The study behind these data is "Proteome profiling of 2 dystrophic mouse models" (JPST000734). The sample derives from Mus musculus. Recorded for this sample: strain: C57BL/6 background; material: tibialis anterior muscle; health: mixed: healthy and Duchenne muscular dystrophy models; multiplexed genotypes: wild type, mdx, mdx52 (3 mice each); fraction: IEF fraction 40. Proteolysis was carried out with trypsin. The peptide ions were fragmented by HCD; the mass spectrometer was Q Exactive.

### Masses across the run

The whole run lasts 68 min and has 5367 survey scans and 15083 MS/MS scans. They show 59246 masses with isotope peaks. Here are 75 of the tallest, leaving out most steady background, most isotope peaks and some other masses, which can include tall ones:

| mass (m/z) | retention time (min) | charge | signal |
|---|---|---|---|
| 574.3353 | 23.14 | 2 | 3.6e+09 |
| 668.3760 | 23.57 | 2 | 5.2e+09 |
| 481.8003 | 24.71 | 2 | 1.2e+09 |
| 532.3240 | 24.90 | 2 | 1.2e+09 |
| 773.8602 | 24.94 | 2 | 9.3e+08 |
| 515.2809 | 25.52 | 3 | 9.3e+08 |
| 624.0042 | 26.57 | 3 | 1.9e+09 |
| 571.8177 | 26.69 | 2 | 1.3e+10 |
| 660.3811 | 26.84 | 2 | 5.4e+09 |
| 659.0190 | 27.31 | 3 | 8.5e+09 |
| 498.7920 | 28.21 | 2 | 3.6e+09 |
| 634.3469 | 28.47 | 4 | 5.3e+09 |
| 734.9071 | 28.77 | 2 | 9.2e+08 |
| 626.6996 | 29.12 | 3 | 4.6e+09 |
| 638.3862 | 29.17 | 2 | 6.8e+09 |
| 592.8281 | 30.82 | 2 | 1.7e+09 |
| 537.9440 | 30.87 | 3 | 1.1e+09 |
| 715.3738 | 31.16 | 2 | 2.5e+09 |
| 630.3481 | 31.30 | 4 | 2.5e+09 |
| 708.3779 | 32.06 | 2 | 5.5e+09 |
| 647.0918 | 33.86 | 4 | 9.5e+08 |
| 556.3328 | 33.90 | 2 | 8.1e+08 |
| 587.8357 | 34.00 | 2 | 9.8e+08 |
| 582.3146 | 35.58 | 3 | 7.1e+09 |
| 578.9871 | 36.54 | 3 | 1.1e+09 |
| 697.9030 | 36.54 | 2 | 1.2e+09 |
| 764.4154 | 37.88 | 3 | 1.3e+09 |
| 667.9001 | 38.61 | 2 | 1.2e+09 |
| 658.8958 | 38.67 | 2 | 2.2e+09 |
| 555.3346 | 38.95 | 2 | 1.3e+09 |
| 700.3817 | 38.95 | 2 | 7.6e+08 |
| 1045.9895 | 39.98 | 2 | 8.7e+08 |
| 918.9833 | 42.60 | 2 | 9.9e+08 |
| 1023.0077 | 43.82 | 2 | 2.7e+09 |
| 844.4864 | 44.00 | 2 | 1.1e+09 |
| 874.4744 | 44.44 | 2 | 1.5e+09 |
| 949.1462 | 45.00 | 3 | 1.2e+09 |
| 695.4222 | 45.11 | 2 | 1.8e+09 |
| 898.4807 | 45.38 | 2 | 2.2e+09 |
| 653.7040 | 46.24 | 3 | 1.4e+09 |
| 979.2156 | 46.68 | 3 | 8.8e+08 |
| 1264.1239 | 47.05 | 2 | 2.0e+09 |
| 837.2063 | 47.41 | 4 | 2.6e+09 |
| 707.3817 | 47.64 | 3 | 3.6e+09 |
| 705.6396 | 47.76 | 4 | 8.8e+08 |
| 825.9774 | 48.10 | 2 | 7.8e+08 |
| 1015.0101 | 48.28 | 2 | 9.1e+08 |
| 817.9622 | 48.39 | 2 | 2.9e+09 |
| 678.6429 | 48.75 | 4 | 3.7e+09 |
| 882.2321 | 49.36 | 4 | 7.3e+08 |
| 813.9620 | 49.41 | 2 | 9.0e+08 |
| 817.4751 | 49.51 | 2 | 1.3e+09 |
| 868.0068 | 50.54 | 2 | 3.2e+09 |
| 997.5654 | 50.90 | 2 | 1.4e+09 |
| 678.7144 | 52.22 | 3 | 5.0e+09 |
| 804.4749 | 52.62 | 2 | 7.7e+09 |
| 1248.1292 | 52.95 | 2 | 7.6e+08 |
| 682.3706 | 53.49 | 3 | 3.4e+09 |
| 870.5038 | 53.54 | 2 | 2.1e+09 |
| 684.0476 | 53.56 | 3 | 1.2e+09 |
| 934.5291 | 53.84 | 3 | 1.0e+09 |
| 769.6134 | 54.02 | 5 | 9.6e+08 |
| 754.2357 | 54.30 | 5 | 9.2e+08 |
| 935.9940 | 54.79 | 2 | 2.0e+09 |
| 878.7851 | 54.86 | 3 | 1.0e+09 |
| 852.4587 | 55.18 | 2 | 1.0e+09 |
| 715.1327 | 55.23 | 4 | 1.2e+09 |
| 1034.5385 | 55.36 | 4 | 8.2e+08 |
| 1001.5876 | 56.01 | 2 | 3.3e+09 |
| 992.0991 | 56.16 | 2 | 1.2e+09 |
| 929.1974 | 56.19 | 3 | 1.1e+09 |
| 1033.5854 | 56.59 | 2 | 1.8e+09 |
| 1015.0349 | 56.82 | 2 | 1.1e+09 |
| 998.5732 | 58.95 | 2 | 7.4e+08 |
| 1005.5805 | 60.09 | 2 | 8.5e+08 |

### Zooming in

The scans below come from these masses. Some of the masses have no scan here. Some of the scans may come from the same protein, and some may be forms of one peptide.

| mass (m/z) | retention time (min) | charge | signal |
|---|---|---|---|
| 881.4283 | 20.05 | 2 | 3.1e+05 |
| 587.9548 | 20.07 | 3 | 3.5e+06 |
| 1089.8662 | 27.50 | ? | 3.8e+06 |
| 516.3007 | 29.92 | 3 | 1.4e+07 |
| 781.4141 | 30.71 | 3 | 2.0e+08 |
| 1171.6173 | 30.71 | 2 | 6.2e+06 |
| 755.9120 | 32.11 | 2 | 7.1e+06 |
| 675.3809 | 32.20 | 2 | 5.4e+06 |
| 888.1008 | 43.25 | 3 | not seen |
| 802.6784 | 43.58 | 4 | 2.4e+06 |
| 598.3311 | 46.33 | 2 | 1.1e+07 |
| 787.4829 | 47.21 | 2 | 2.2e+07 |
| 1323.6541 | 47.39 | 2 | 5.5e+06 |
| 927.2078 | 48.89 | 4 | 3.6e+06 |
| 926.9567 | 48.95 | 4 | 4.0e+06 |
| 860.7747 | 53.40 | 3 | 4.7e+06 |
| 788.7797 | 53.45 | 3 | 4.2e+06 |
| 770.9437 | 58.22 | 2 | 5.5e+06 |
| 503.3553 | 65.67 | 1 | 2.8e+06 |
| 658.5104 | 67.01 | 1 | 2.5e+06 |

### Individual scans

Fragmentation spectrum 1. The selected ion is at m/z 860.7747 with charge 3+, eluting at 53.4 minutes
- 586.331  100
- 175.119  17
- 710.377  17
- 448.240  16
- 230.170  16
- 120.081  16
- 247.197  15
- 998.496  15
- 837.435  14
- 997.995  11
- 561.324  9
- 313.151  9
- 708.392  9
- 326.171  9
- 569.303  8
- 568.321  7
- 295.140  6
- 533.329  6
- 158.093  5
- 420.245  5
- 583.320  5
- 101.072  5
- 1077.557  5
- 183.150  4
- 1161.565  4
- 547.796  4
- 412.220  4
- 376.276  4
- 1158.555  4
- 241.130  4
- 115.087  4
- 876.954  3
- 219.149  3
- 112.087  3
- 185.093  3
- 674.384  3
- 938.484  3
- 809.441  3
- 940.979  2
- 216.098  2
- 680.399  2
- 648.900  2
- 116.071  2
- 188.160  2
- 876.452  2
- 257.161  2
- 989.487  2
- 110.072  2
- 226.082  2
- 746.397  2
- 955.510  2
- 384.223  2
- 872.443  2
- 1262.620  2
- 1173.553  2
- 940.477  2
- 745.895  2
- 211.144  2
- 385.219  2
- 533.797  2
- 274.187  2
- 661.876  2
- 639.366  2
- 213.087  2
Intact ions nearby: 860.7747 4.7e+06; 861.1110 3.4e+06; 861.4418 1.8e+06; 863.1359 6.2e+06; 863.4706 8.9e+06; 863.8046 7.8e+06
ID: [+229.1629]-W[+31.9898]LFETRPLDAFNQDPSQVR, high
Protein: Xin actin-binding repeat-containing protein 1 (Xirp1, O70373)
Peak identities: 101.072 Imm-Q | 112.087 Imm-R-NH3 | 120.081 Imm-F | 158.093 y_1-NH3 | 175.119 y_1 | 183.150 int. PL-CO | 185.093 int. PS | 211.144 int. PL | 213.087 int. DP | 216.098 int. SQ | 230.170 cleaved tag | 257.161 y_2-NH3 | 274.187 y_2 | 295.140 int. PSQ-H2O | 313.151 int. PSQ | 326.171 int. PLD | 385.219 y_3-NH3 | 412.220 int. PSQV | 420.245 a_1 | 448.240 b_1 | 533.329 a_2 | 547.796 b_6²⁺ | 561.324 b_2 | 568.321 y_5-H2O | 569.303 y_5-NH3 | 586.331 y_5 | 680.399 a_3 | 708.392 b_3 | 710.377 b_9²⁺ | 745.895 b_10²⁺ | 746.397 b_10²⁺ 13C | 809.441 a_4 | 837.435 b_4 | 872.443 y_15²⁺ | 876.452 b_12²⁺ | 876.954 b_12²⁺ 13C | 938.484 b_5 | 940.477 b_13²⁺ | 940.979 b_13²⁺ 13C | 989.487 b_14-NH3²⁺ | 997.995 b_14²⁺ | 998.496 b_14²⁺ 13C | 1077.557 b_6-NH3 | 1161.565 y_10

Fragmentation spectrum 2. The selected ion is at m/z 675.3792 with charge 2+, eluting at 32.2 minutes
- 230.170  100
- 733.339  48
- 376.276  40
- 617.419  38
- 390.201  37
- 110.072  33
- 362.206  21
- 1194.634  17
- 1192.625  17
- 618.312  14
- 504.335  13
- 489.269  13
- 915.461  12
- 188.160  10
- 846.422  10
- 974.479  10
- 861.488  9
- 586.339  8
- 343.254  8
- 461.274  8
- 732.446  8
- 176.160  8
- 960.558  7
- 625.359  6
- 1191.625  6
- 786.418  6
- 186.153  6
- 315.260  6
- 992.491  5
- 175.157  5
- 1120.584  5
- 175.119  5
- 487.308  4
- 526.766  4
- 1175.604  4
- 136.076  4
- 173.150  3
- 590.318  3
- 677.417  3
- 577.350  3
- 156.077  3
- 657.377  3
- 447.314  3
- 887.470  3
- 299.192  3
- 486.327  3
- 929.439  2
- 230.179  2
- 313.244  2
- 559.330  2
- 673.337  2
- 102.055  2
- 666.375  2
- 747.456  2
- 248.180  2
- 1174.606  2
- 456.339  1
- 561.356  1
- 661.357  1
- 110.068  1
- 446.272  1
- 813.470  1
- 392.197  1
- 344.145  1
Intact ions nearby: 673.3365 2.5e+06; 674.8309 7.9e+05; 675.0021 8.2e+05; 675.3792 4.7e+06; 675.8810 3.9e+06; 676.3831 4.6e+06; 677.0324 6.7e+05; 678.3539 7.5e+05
ID: [+229.1629]-C[+57.0215]VEDLQK[+229.1629], low; or [+229.1629]-C[+57.0215]VEDIQK[+229.1629], low
Protein: Schlafen family member 5 (Slfn5, Q8CBA2) (or a close relative)
Peak identities for the leading candidate: 102.055 Imm-E | 230.170 cleaved tag | 344.145 int. VED | 362.206 a_1 | 376.276 y_1 | 390.201 b_1 | 461.274 a_2 | 486.327 y_2-H2O | 487.308 y_2-NH3 | 489.269 b_2 | 504.335 y_2 | 590.318 a_3 | 617.419 y_3 | 618.312 b_3 | 666.375 parent-H2O²⁺ | 732.446 y_4 | 733.339 b_4 | 846.422 b_5 | 861.488 y_5 | 960.558 y_6 | 974.479 b_6

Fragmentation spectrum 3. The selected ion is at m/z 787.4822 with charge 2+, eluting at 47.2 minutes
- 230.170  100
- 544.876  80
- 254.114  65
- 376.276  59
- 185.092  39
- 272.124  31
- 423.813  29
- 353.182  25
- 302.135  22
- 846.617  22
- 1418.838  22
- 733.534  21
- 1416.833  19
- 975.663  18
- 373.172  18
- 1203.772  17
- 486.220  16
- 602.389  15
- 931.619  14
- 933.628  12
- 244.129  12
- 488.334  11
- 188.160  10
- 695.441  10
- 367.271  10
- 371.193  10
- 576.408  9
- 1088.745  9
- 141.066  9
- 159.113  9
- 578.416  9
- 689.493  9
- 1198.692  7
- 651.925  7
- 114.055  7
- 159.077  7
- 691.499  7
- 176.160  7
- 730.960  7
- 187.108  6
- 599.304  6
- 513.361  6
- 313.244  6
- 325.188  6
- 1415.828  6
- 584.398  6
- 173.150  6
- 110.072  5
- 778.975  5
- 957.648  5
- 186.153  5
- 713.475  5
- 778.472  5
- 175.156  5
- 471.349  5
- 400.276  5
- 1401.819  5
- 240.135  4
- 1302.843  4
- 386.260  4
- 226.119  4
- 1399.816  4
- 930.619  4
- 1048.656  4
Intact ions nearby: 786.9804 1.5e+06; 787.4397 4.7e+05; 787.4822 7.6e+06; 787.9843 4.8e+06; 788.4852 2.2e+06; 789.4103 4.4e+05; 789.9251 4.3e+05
ID: [+42.0106]-AASVDLELK[+229.1629]K[+229.1629], very high
Protein: Prefoldin subunit 1 (Pfdn1, Q9CWM4)
Peak identities: 114.055 b_1 | 141.066 int. AS-H2O | 159.077 int. AS | 159.113 int. SV-CO | 185.092 b_2 | 187.108 int. SV | 230.170 cleaved tag | 244.129 a_3 | 254.114 b_3-H2O | 272.124 b_3 | 302.135 int. SVD | 353.182 b_4-H2O | 371.193 b_4 | 373.172 int. ASVD | 376.276 y_1 | 471.349 int. LK[+229.1629] | 486.220 b_5 | 544.876 y_5²⁺ | 599.304 b_6 | 602.389 y_6²⁺ | 651.925 y_7²⁺ | 695.441 y_8²⁺ | 713.475 int. LELK[+229.1629] | 730.960 y_9²⁺ | 733.534 y_2 | 778.472 parent-H2O²⁺ | 778.975 parent-NH3²⁺ | 846.617 y_3 | 957.648 y_4-H2O | 975.663 y_4 | 1088.745 y_5 | 1198.692 b_9 | 1203.772 y_6 | 1302.843 y_7

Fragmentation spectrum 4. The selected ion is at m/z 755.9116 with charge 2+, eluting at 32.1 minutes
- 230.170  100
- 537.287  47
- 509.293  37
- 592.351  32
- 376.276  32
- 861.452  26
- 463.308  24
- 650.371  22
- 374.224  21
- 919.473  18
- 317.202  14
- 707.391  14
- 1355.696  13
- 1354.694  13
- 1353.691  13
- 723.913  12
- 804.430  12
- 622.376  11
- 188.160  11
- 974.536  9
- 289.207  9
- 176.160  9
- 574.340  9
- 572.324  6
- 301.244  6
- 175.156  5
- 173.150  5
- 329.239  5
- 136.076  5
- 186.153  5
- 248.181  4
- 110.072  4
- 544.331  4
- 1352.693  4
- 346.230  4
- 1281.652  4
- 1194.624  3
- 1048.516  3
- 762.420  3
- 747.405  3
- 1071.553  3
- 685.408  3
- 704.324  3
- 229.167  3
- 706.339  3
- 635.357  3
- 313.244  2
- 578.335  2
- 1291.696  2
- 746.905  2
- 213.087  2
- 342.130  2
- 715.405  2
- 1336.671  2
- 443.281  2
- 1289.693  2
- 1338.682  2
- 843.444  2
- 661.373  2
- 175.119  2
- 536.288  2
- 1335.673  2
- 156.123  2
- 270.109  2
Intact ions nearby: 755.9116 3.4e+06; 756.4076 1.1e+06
ID: [+229.1629]-SGYLGPDESK[+229.1629], very high
Protein: S-formylglutathione hydrolase (Esd, Q9R0P3)
Peak identities: 136.076 Imm-Y | 213.087 int. PD | 230.170 cleaved tag | 270.109 int. GPD | 289.207 a_1 | 317.202 b_1 | 342.130 int. PDE | 346.230 a_2 | 374.224 b_2 | 376.276 y_1 | 463.308 y_2 | 509.293 a_3 | 537.287 b_3 | 574.340 y_3-H2O | 592.351 y_3 | 622.376 a_4 | 650.371 b_4 | 707.391 b_5 | 746.905 parent-H2O²⁺ | 747.405 parent-NH3²⁺ | 843.444 y_6-H2O | 861.452 y_6 | 919.473 b_7 | 974.536 y_7 | 1048.516 b_8 | 1194.624 y_9

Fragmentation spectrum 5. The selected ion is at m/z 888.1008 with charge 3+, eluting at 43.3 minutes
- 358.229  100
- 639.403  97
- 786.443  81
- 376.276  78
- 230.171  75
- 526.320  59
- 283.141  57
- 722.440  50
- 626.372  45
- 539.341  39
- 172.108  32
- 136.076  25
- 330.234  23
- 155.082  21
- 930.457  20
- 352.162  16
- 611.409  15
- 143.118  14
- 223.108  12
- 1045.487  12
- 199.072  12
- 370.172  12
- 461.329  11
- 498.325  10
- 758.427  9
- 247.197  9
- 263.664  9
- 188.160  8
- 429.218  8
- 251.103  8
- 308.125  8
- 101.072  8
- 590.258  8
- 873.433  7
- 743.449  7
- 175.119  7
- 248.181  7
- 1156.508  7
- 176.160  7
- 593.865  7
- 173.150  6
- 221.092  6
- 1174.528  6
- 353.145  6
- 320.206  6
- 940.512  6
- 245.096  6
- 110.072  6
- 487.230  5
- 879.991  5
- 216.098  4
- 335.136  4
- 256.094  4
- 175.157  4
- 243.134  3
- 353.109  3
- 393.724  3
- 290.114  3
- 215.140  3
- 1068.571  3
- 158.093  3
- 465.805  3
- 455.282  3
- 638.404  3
ID: [+229.1629]-QPAIM[+15.9949]PGQSYGLEDGSC[+57.0215]SYK[+229.1629], very high
Protein: Heterogeneous nuclear ribonucleoprotein L (Hnrnpl, Q8R081)
Peak identities: 101.072 Imm-Q | 136.076 Imm-Y | 155.082 int. PG | 215.140 int. LE-CO | 216.098 int. QS | 221.092 int. YG | 223.108 int. SY-CO | 230.171 cleaved tag | 243.134 int. LE | 245.096 int. M[+15.9949]P | 251.103 int. SY | 283.141 int. PGQ | 290.114 int. SYG-H2O | 308.125 int. SYG | 330.234 a_1 | 358.229 b_1 | 370.172 int. PGQS | 376.276 y_1 | 429.218 int. PAIM[+15.9949] | 455.282 b_2 | 498.325 a_3 | 526.320 b_3 | 539.341 y_2 | 590.258 int. PGQSYG | 611.409 a_4 | 626.372 y_3 | 639.403 b_4 | 722.440 b_5-CH4SO | 786.443 b_5 | 873.433 y_5 | 930.457 y_6 | 940.512 b_7 | 1045.487 y_7 | 1068.571 b_8 | 1156.508 y_8-H2O | 1174.528 y_8

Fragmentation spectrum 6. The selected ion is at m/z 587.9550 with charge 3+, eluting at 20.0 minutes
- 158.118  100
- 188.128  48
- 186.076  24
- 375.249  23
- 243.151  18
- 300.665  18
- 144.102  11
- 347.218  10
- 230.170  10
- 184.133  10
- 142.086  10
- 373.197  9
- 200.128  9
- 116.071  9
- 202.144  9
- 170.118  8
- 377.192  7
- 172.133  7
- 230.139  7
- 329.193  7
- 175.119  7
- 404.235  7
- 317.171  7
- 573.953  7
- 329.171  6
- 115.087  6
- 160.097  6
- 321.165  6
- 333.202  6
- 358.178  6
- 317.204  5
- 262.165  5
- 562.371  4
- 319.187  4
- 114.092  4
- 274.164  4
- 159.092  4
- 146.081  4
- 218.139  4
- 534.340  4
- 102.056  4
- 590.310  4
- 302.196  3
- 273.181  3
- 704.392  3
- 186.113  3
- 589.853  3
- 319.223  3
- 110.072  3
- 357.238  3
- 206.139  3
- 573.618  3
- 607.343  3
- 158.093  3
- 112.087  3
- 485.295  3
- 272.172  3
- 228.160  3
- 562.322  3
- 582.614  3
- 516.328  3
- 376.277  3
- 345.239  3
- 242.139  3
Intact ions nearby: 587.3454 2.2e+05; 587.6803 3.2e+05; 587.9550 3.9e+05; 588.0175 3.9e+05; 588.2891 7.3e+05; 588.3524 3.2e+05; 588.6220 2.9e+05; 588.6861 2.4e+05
ID: [+229.1629]-SSWRN[+0.9840]ADDDRGPR, high; or [+229.1629]-SSWRNADDDRGPR selected as M+1, very low
Protein: Eukaryotic translation initiation factor 3 subunit A (Eif3a, P23116)
Peak identities for the leading candidate: 112.087 Imm-R-NH3 | 158.093 y_1-NH3 | 159.092 Imm-W | 175.119 y_1 | 230.170 cleaved tag | 243.151 y_4²⁺ | 272.172 y_2 | 300.665 y_5²⁺ | 317.204 b_1 | 329.193 y_3 | 358.178 y_6²⁺ | 404.235 b_2 | 485.295 y_4 | 562.322 a_3 | 590.310 b_3

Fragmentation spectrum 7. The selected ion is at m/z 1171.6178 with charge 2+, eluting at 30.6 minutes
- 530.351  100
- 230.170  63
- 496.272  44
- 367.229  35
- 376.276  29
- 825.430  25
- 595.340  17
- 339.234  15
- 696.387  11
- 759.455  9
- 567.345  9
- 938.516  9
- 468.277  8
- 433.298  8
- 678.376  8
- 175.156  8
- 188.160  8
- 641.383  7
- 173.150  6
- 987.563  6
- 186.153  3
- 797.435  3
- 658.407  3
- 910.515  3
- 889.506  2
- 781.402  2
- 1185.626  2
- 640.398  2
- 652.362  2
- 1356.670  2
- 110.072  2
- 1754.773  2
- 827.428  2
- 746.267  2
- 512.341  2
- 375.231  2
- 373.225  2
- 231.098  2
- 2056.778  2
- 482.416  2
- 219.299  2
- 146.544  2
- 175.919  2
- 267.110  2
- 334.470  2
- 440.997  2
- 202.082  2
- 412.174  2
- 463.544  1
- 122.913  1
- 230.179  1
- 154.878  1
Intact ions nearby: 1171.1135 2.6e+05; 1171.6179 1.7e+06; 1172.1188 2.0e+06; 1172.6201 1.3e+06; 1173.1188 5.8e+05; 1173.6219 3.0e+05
ID: [+229.1629]-HEVTEISNTDVETQPGK[+229.1629], very high
Protein: AHNAK nucleoprotein (Ahnak, E9Q616)
Peak identities: 110.072 Imm-H | 202.082 int. SN | 230.170 cleaved tag | 231.098 int. TE | 339.234 a_1 | 367.229 b_1 | 376.276 y_1 | 433.298 y_2 | 468.277 a_2 | 496.272 b_2 | 512.341 y_3-H2O | 530.351 y_3 | 567.345 a_3 | 595.340 b_3 | 640.398 y_4-H2O | 641.383 y_4-NH3 | 658.407 y_4 | 678.376 b_4-H2O | 696.387 b_4 | 759.455 y_5 | 797.435 a_5 | 825.430 b_5 | 910.515 a_6 | 938.516 b_6 | 987.563 y_7 | 1185.626 y_9-H2O

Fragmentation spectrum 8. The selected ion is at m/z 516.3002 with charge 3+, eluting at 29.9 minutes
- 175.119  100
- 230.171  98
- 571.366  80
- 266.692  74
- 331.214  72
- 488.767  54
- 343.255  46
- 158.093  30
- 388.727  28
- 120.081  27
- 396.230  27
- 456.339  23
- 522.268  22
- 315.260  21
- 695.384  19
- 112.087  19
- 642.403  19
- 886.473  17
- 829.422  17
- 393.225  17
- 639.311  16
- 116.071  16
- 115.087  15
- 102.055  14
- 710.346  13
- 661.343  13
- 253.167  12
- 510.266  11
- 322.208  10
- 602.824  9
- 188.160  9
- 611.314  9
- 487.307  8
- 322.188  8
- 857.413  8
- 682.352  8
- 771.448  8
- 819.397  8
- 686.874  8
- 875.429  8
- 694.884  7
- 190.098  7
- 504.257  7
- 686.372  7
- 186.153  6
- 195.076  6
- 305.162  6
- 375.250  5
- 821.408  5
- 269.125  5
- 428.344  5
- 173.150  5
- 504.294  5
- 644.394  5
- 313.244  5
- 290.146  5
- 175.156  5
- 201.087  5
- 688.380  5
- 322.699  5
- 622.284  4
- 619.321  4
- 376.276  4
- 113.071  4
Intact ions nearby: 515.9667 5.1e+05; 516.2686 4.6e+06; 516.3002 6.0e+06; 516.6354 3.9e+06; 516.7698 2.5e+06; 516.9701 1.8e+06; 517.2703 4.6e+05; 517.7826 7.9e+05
ID: [+229.1629]-LIDAEDEK[+229.1629]R, very high
Protein: Rab GTPase-activating protein 1 (Rabgap1, A2AWA9)
Peak identities: 102.055 Imm-E | 112.087 Imm-R-NH3 | 158.093 y_1-NH3 | 175.119 y_1 | 201.087 int. AE | 230.171 cleaved tag | 266.692 y_2²⁺ | 315.260 a_1 | 322.208 y_3-H2O²⁺ | 322.699 y_3-NH3²⁺ | 331.214 y_3²⁺ | 343.255 b_1 | 388.727 y_4²⁺ | 428.344 a_2 | 456.339 b_2 | 487.307 int. EK[+229.1629] | 488.767 y_6²⁺ | 571.366 b_3 | 602.824 y_8²⁺ | 642.403 b_4 | 644.394 y_3-NH3 | 771.448 b_5 | 886.473 b_6

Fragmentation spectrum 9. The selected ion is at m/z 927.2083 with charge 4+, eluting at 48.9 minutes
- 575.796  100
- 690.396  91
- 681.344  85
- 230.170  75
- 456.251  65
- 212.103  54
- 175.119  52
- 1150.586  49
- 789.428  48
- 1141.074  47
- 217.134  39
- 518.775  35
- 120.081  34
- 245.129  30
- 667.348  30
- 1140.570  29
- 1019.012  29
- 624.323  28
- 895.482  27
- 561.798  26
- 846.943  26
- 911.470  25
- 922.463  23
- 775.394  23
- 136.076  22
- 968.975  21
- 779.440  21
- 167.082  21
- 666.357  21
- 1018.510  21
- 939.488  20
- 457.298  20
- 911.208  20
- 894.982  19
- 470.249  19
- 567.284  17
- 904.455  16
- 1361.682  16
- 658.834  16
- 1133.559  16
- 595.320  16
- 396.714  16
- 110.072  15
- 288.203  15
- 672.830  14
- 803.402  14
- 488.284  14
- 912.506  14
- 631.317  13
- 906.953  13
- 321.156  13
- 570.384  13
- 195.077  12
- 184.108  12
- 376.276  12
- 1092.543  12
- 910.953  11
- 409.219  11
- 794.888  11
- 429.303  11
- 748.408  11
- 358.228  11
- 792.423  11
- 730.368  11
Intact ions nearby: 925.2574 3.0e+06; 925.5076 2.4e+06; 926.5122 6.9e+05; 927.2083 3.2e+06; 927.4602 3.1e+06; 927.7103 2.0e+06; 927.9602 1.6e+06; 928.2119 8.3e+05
ID: [+229.1629]-ERYNFPNPNPFVEDDM[+15.9949]DK[+229.1629]NEIASVAYR selected as M+1, very high
Protein: Eukaryotic translation initiation factor 3 subunit D (Eif3d, O70194)
Peak identities: 120.081 Imm-F | 136.076 Imm-Y | 175.119 y_1 | 184.108 int. PN-CO | 212.103 int. PN | 217.134 int. FP-CO | 230.170 cleaved tag | 245.129 int. FP | 321.156 y_2-NH3 | 396.714 b_4²⁺ | 409.219 y_3 | 470.249 b_5²⁺ | 518.775 b_6²⁺ | 567.284 b_7-NH3²⁺ | 575.796 b_7²⁺ | 595.320 y_5 | 624.323 b_8²⁺ | 666.357 y_6 | 672.830 b_9-NH3²⁺ | 681.344 b_9²⁺ | 690.396 y_10²⁺ | 775.394 b_4-NH3 | 779.440 y_7 | 792.423 b_4 | 794.888 b_11-NH3²⁺ | 803.402 b_11²⁺ | 910.953 parent-CH4SO⁴⁺ | 911.208 parent-CH4SO⁴⁺ 13C | 922.463 parent-H2O⁴⁺ | 939.488 b_5 | 1133.559 b_7-NH3 | 1150.586 b_7 | 1361.682 b_9

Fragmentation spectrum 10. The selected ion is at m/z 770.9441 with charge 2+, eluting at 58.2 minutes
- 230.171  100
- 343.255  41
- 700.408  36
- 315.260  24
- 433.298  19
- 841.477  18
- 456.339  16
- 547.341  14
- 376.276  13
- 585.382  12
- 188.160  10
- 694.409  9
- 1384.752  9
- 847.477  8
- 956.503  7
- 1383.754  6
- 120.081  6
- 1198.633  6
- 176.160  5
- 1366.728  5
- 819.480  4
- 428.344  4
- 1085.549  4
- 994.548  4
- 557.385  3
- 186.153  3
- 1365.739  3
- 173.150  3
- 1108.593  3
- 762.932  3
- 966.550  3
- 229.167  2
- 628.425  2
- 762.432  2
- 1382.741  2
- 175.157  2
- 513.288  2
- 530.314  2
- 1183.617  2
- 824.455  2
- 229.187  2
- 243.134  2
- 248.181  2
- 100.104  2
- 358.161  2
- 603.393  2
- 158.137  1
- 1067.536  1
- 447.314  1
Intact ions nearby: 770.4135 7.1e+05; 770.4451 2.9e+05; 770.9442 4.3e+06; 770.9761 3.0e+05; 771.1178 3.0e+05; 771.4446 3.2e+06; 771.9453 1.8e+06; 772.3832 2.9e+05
ID: [+229.1629]-LLQ[+0.9840]DFFNGK[+229.1629], very high
Protein: Heat shock cognate 71 kDa protein (Hspa8, P63017) (or a close relative)
Peak identities: 120.081 Imm-F | 230.171 cleaved tag | 243.134 int. LQ[+0.9840] | 315.260 a_1 | 343.255 b_1 | 358.161 int. LQ[+0.9840]D | 376.276 y_1 | 428.344 a_2 | 433.298 y_2 | 456.339 b_2 | 530.314 y_3-NH3 | 547.341 y_3 | 557.385 a_3 | 585.382 b_3 | 694.409 y_4 | 700.408 b_4 | 762.432 parent-NH3²⁺ | 762.932 parent-NH3²⁺ 13C | 819.480 a_5 | 824.455 y_5-NH3 | 841.477 y_5 | 847.477 b_5 | 956.503 y_6 | 966.550 a_6 | 994.548 b_6 | 1067.536 y_7-H2O | 1085.549 y_7 | 1108.593 b_7 | 1198.633 y_8

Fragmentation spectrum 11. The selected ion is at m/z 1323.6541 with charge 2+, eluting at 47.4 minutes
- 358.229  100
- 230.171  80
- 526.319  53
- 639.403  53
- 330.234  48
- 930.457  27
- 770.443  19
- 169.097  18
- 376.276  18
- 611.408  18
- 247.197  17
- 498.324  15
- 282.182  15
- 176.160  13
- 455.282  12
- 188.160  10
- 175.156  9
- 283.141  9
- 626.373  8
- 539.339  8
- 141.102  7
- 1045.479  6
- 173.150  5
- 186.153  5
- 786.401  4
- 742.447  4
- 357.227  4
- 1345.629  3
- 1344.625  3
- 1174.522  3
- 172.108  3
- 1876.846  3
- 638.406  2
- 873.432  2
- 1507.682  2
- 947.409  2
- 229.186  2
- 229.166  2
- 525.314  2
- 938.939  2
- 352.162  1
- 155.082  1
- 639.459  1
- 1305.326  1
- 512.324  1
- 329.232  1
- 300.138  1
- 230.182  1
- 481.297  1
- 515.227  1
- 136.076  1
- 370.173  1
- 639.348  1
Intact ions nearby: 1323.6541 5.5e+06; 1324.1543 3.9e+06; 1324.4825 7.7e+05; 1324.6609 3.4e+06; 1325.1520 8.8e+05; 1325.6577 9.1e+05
Relative to scan 5, this peptide measures about 15.99 Da lighter. Recurring here: scan 5's b_4, y_1, y_2, y_3, y_5, y_6, y_7 and y_8. Moved by the same mass: that scan's b_5 to 770.443.
ID: [+229.1629]-QPAIMPGQSYGLEDGSC[+57.0215]SYK[+229.1629], very high
Protein: Heterogeneous nuclear ribonucleoprotein L (Hnrnpl, Q8R081)
Peak identities: 136.076 Imm-Y | 141.102 int. PA-CO | 155.082 int. PG | 169.097 int. PA | 230.171 cleaved tag | 282.182 int. PAI | 283.141 int. PGQ | 330.234 a_1 | 358.229 b_1 | 370.173 int. PGQS | 376.276 y_1 | 455.282 b_2 | 498.324 a_3 | 526.319 b_3 | 539.339 y_2 | 611.408 a_4 | 626.373 y_3 | 639.403 b_4 | 742.447 a_5 | 770.443 b_5 | 786.401 y_4 | 873.432 y_5 | 930.457 y_6 | 938.939 y_15²⁺ | 1045.479 y_7 | 1174.522 y_8 | 1344.625 y_10 | 1345.629 y_10 13C | 1507.682 y_11 | 1876.846 y_15

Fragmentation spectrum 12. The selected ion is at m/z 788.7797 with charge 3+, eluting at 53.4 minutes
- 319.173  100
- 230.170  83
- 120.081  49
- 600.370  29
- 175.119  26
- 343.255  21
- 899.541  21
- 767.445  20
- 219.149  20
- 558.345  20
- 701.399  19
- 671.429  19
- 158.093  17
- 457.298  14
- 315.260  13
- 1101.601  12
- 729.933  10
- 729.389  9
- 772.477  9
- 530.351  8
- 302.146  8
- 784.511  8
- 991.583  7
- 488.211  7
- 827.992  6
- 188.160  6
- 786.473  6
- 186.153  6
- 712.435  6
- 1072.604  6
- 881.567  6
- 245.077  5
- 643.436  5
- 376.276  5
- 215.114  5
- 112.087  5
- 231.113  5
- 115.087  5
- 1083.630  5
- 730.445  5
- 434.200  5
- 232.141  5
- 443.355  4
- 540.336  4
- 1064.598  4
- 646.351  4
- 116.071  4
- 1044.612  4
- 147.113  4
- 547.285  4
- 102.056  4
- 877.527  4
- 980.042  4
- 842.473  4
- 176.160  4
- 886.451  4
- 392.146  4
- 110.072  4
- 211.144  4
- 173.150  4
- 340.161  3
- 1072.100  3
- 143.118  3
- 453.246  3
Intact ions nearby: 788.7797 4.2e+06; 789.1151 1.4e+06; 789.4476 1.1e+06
ID: [+229.1629]-LNTIIDSDK[+229.1629]IM[+15.9949]VLDSGR, very high
Protein: ATP-binding cassette sub-family C member 4 (Abcc4, E9Q236)
Peak identities: 112.087 Imm-R-NH3 | 158.093 y_1-NH3 | 175.119 y_1 | 215.114 y_2-NH3 | 230.170 cleaved tag | 232.141 y_2 | 302.146 y_3-NH3 | 315.260 a_1 | 319.173 y_3 | 343.255 b_1 | 434.200 y_4 | 457.298 b_2 | 530.351 a_3 | 540.336 b_3-H2O | 547.285 y_5 | 558.345 b_3 | 643.436 a_4 | 646.351 y_6 | 671.429 b_4 | 729.389 y_7-CH4SO | 729.933 b_9²⁺ | 767.445 parent-CH4SO³⁺ | 784.511 b_5 | 786.473 b_10²⁺ | 842.473 y_8-CH4SO | 899.541 b_6 | 1101.601 b_8

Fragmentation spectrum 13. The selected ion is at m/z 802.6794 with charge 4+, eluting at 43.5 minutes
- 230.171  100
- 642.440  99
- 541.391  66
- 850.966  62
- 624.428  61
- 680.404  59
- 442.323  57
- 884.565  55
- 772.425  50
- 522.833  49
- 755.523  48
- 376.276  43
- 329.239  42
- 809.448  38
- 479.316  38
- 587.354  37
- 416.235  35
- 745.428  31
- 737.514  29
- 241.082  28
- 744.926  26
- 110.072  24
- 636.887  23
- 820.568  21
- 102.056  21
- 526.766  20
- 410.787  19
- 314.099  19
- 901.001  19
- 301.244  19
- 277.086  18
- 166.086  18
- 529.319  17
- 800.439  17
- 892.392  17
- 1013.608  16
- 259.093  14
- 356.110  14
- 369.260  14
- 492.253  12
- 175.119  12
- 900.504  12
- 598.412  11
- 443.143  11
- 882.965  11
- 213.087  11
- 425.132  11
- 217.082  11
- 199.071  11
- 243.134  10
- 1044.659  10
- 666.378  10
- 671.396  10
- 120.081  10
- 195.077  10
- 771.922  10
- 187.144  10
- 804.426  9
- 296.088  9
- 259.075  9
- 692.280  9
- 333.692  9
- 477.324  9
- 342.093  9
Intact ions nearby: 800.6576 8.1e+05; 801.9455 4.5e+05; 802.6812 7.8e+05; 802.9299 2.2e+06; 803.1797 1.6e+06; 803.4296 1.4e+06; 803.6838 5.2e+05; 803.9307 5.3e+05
ID: [+229.1629]-VLVTIEEDDTVM[+15.9949]EESVESHSK[+229.1629]K[+229.1629], very high
Protein: N-acetylneuraminate-9-phosphate synthase (Nans, Q99J77)
Peak identities: 102.056 Imm-E | 110.072 Imm-H | 199.071 int. DT-H2O | 217.082 int. DT | 230.171 cleaved tag | 241.082 int. EE-H2O | 243.134 int. IE | 259.075 int. M[+15.9949]E-H2O | 259.093 int. EE | 277.086 int. M[+15.9949]E | 301.244 a_1 | 329.239 b_1 | 376.276 y_1 | 410.787 y_3²⁺ | 442.323 b_2 | 479.316 y_4²⁺ | 522.833 y_5²⁺ | 541.391 b_3 | 587.354 y_6²⁺ | 624.428 b_4-H2O | 636.887 y_7²⁺ | 642.440 b_4 | 671.396 y_8-H2O²⁺ | 680.404 y_8²⁺ | 737.514 b_5-H2O | 744.926 y_9²⁺ | 745.428 y_9²⁺ 13C | 755.523 b_5 | 800.439 y_10-H2O²⁺ | 809.448 y_10²⁺ | 820.568 y_3 | 850.966 y_11-CH4SO²⁺ | 882.965 y_11²⁺ | 884.565 b_6 | 1013.608 b_7 | 1044.659 y_5

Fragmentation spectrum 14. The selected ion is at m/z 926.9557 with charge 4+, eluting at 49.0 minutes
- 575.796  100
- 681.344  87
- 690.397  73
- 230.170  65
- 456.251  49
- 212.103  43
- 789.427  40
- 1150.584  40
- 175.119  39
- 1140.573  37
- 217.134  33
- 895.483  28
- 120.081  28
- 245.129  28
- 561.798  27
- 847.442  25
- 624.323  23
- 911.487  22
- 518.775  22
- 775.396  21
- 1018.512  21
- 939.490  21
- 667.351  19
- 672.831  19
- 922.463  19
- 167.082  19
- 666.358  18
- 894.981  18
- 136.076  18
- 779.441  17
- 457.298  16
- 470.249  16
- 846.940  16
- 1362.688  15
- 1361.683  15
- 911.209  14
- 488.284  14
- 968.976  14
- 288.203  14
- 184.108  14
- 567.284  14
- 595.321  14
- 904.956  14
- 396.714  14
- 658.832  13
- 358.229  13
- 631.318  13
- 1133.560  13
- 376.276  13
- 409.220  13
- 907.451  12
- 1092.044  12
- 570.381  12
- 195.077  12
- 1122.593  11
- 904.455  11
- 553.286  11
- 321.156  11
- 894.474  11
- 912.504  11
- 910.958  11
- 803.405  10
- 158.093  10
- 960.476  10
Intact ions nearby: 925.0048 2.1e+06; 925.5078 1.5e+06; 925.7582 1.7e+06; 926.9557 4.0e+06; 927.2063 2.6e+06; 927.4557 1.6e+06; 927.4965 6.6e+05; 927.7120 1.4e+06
ID: [+229.1629]-ERYNFPNPNPFVEDDM[+15.9949]DK[+229.1629]NEIASVAYR, very high
Protein: Eukaryotic translation initiation factor 3 subunit D (Eif3d, O70194)
Peak identities: 120.081 Imm-F | 136.076 Imm-Y | 158.093 y_1-NH3 | 175.119 y_1 | 184.108 int. PN-CO | 212.103 int. PN | 217.134 int. FP-CO | 230.170 cleaved tag | 245.129 int. FP | 321.156 y_2-NH3 | 396.714 b_4²⁺ | 409.220 y_3 | 470.249 b_5²⁺ | 518.775 b_6²⁺ | 567.284 b_7-NH3²⁺ | 575.796 b_7²⁺ | 595.321 y_5 | 624.323 b_8²⁺ | 666.358 y_6 | 672.831 b_9-NH3²⁺ | 681.344 b_9²⁺ | 690.397 y_10²⁺ | 775.396 b_4-NH3 | 779.441 y_7 | 803.405 b_11²⁺ | 910.958 parent-CH4SO⁴⁺ | 911.209 parent-CH4SO⁴⁺ 13C | 922.463 parent-H2O⁴⁺ | 939.490 b_5 | 1122.593 a_7 | 1133.560 b_7-NH3 | 1150.584 b_7 | 1361.683 b_9 | 1362.688 b_9 13C

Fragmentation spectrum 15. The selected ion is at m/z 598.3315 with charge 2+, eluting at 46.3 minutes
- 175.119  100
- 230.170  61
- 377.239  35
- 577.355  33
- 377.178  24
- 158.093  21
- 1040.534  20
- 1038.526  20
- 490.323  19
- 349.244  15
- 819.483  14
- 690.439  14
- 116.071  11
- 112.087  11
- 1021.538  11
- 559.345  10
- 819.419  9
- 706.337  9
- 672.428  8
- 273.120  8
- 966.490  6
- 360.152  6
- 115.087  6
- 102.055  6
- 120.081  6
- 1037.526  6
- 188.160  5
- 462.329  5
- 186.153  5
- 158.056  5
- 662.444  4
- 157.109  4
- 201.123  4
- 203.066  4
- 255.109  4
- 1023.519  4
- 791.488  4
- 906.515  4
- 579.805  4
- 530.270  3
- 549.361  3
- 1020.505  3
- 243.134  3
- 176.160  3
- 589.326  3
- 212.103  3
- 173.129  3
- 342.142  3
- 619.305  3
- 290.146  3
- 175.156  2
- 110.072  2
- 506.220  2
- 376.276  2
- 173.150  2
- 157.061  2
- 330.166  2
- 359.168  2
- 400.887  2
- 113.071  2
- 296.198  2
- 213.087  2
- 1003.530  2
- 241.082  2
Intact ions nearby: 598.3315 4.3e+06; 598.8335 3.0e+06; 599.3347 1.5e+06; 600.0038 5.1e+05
ID: [+229.1629]-FLSLESDR, very high
Protein: Isoform 2 of Inhibitor of nuclear factor kappa-B kinase-interacting protein (Ikbip, Q9DBZ1-2)
Peak identities: 102.055 Imm-E | 112.087 Imm-R-NH3 | 120.081 Imm-F | 157.109 y_1-H2O | 158.093 y_1-NH3 | 173.129 int. LS-CO | 175.119 y_1 | 201.123 int. LS | 203.066 int. SD | 230.170 cleaved tag | 243.134 int. LE | 273.120 y_2-NH3 | 290.146 y_2 | 330.166 int. SLE | 349.244 a_1 | 359.168 y_3-H2O | 360.152 y_3-NH3 | 377.178 y_3 | 377.239 b_1 | 462.329 a_2 | 490.323 b_2 | 506.220 y_4 | 549.361 a_3 | 559.345 b_3-H2O | 577.355 b_3 | 589.326 parent-H2O²⁺ | 619.305 y_5 | 662.444 a_4 | 672.428 b_4-H2O | 690.439 b_4 | 706.337 y_6 | 791.488 a_5 | 819.419 y_7 | 819.483 b_5 | 906.515 b_6 | 1003.530 b_7-H2O | 1021.538 b_7

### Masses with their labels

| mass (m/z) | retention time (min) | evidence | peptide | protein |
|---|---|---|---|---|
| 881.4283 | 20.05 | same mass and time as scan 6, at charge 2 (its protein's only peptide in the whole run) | [+229.1629]-SSWRN[+0.9840]ADDDRGPR | Eif3a (rests on one peptide) |
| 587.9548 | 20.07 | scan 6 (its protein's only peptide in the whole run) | [+229.1629]-SSWRN[+0.9840]ADDDRGPR | Eif3a (rests on one peptide) |
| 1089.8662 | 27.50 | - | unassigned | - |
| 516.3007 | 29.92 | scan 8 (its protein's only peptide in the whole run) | [+229.1629]-LIDAEDEK[+229.1629]R | Rabgap1 (rests on one peptide) |
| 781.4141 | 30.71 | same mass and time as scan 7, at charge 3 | [+229.1629]-HEVTEISNTDVETQPGK[+229.1629] | Ahnak |
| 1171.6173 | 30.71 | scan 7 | [+229.1629]-HEVTEISNTDVETQPGK[+229.1629] | Ahnak |
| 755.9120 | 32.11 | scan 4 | [+229.1629]-SGYLGPDESK[+229.1629] | Esd |
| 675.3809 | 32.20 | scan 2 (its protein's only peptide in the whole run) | [+229.1629]-C[+57.0215]VEDLQK[+229.1629] (I or L uncertain) | Slfn5 (or a close relative) (rests on one peptide) |
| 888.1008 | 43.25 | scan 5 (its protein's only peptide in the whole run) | [+229.1629]-QPAIM[+15.9949]PGQSYGLEDGSC[+57.0215]SYK[+229.1629] | Hnrnpl (rests on one peptide) |
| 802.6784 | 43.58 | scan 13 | [+229.1629]-VLVTIEEDDTVM[+15.9949]EESVESHSK[+229.1629]K[+229.1629] | Nans |
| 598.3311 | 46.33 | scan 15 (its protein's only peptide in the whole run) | [+229.1629]-FLSLESDR | Ikbip (rests on one peptide) |
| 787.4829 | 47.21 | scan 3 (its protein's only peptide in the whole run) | [+42.0106]-AASVDLELK[+229.1629]K[+229.1629] | Pfdn1 (rests on one peptide) |
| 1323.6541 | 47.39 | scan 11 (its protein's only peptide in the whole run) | [+229.1629]-QPAIMPGQSYGLEDGSC[+57.0215]SYK[+229.1629] | Hnrnpl (rests on one peptide) |
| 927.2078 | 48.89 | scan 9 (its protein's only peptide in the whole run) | [+229.1629]-ERYNFPNPNPFVEDDM[+15.9949]DK[+229.1629]NEIASVAYR selected as M+1 | Eif3d (rests on one peptide) |
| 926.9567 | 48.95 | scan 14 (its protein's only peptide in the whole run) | [+229.1629]-ERYNFPNPNPFVEDDM[+15.9949]DK[+229.1629]NEIASVAYR | Eif3d (rests on one peptide) |
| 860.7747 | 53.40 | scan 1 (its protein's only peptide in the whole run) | [+229.1629]-W[+31.9898]LFETRPLDAFNQDPSQVR | Xirp1 (rests on one peptide) |
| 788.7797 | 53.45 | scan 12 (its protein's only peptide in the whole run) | [+229.1629]-LNTIIDSDK[+229.1629]IM[+15.9949]VLDSGR | Abcc4 (rests on one peptide) |
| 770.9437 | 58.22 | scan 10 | [+229.1629]-LLQ[+0.9840]DFFNGK[+229.1629] | Hspa8 (or a close relative) |
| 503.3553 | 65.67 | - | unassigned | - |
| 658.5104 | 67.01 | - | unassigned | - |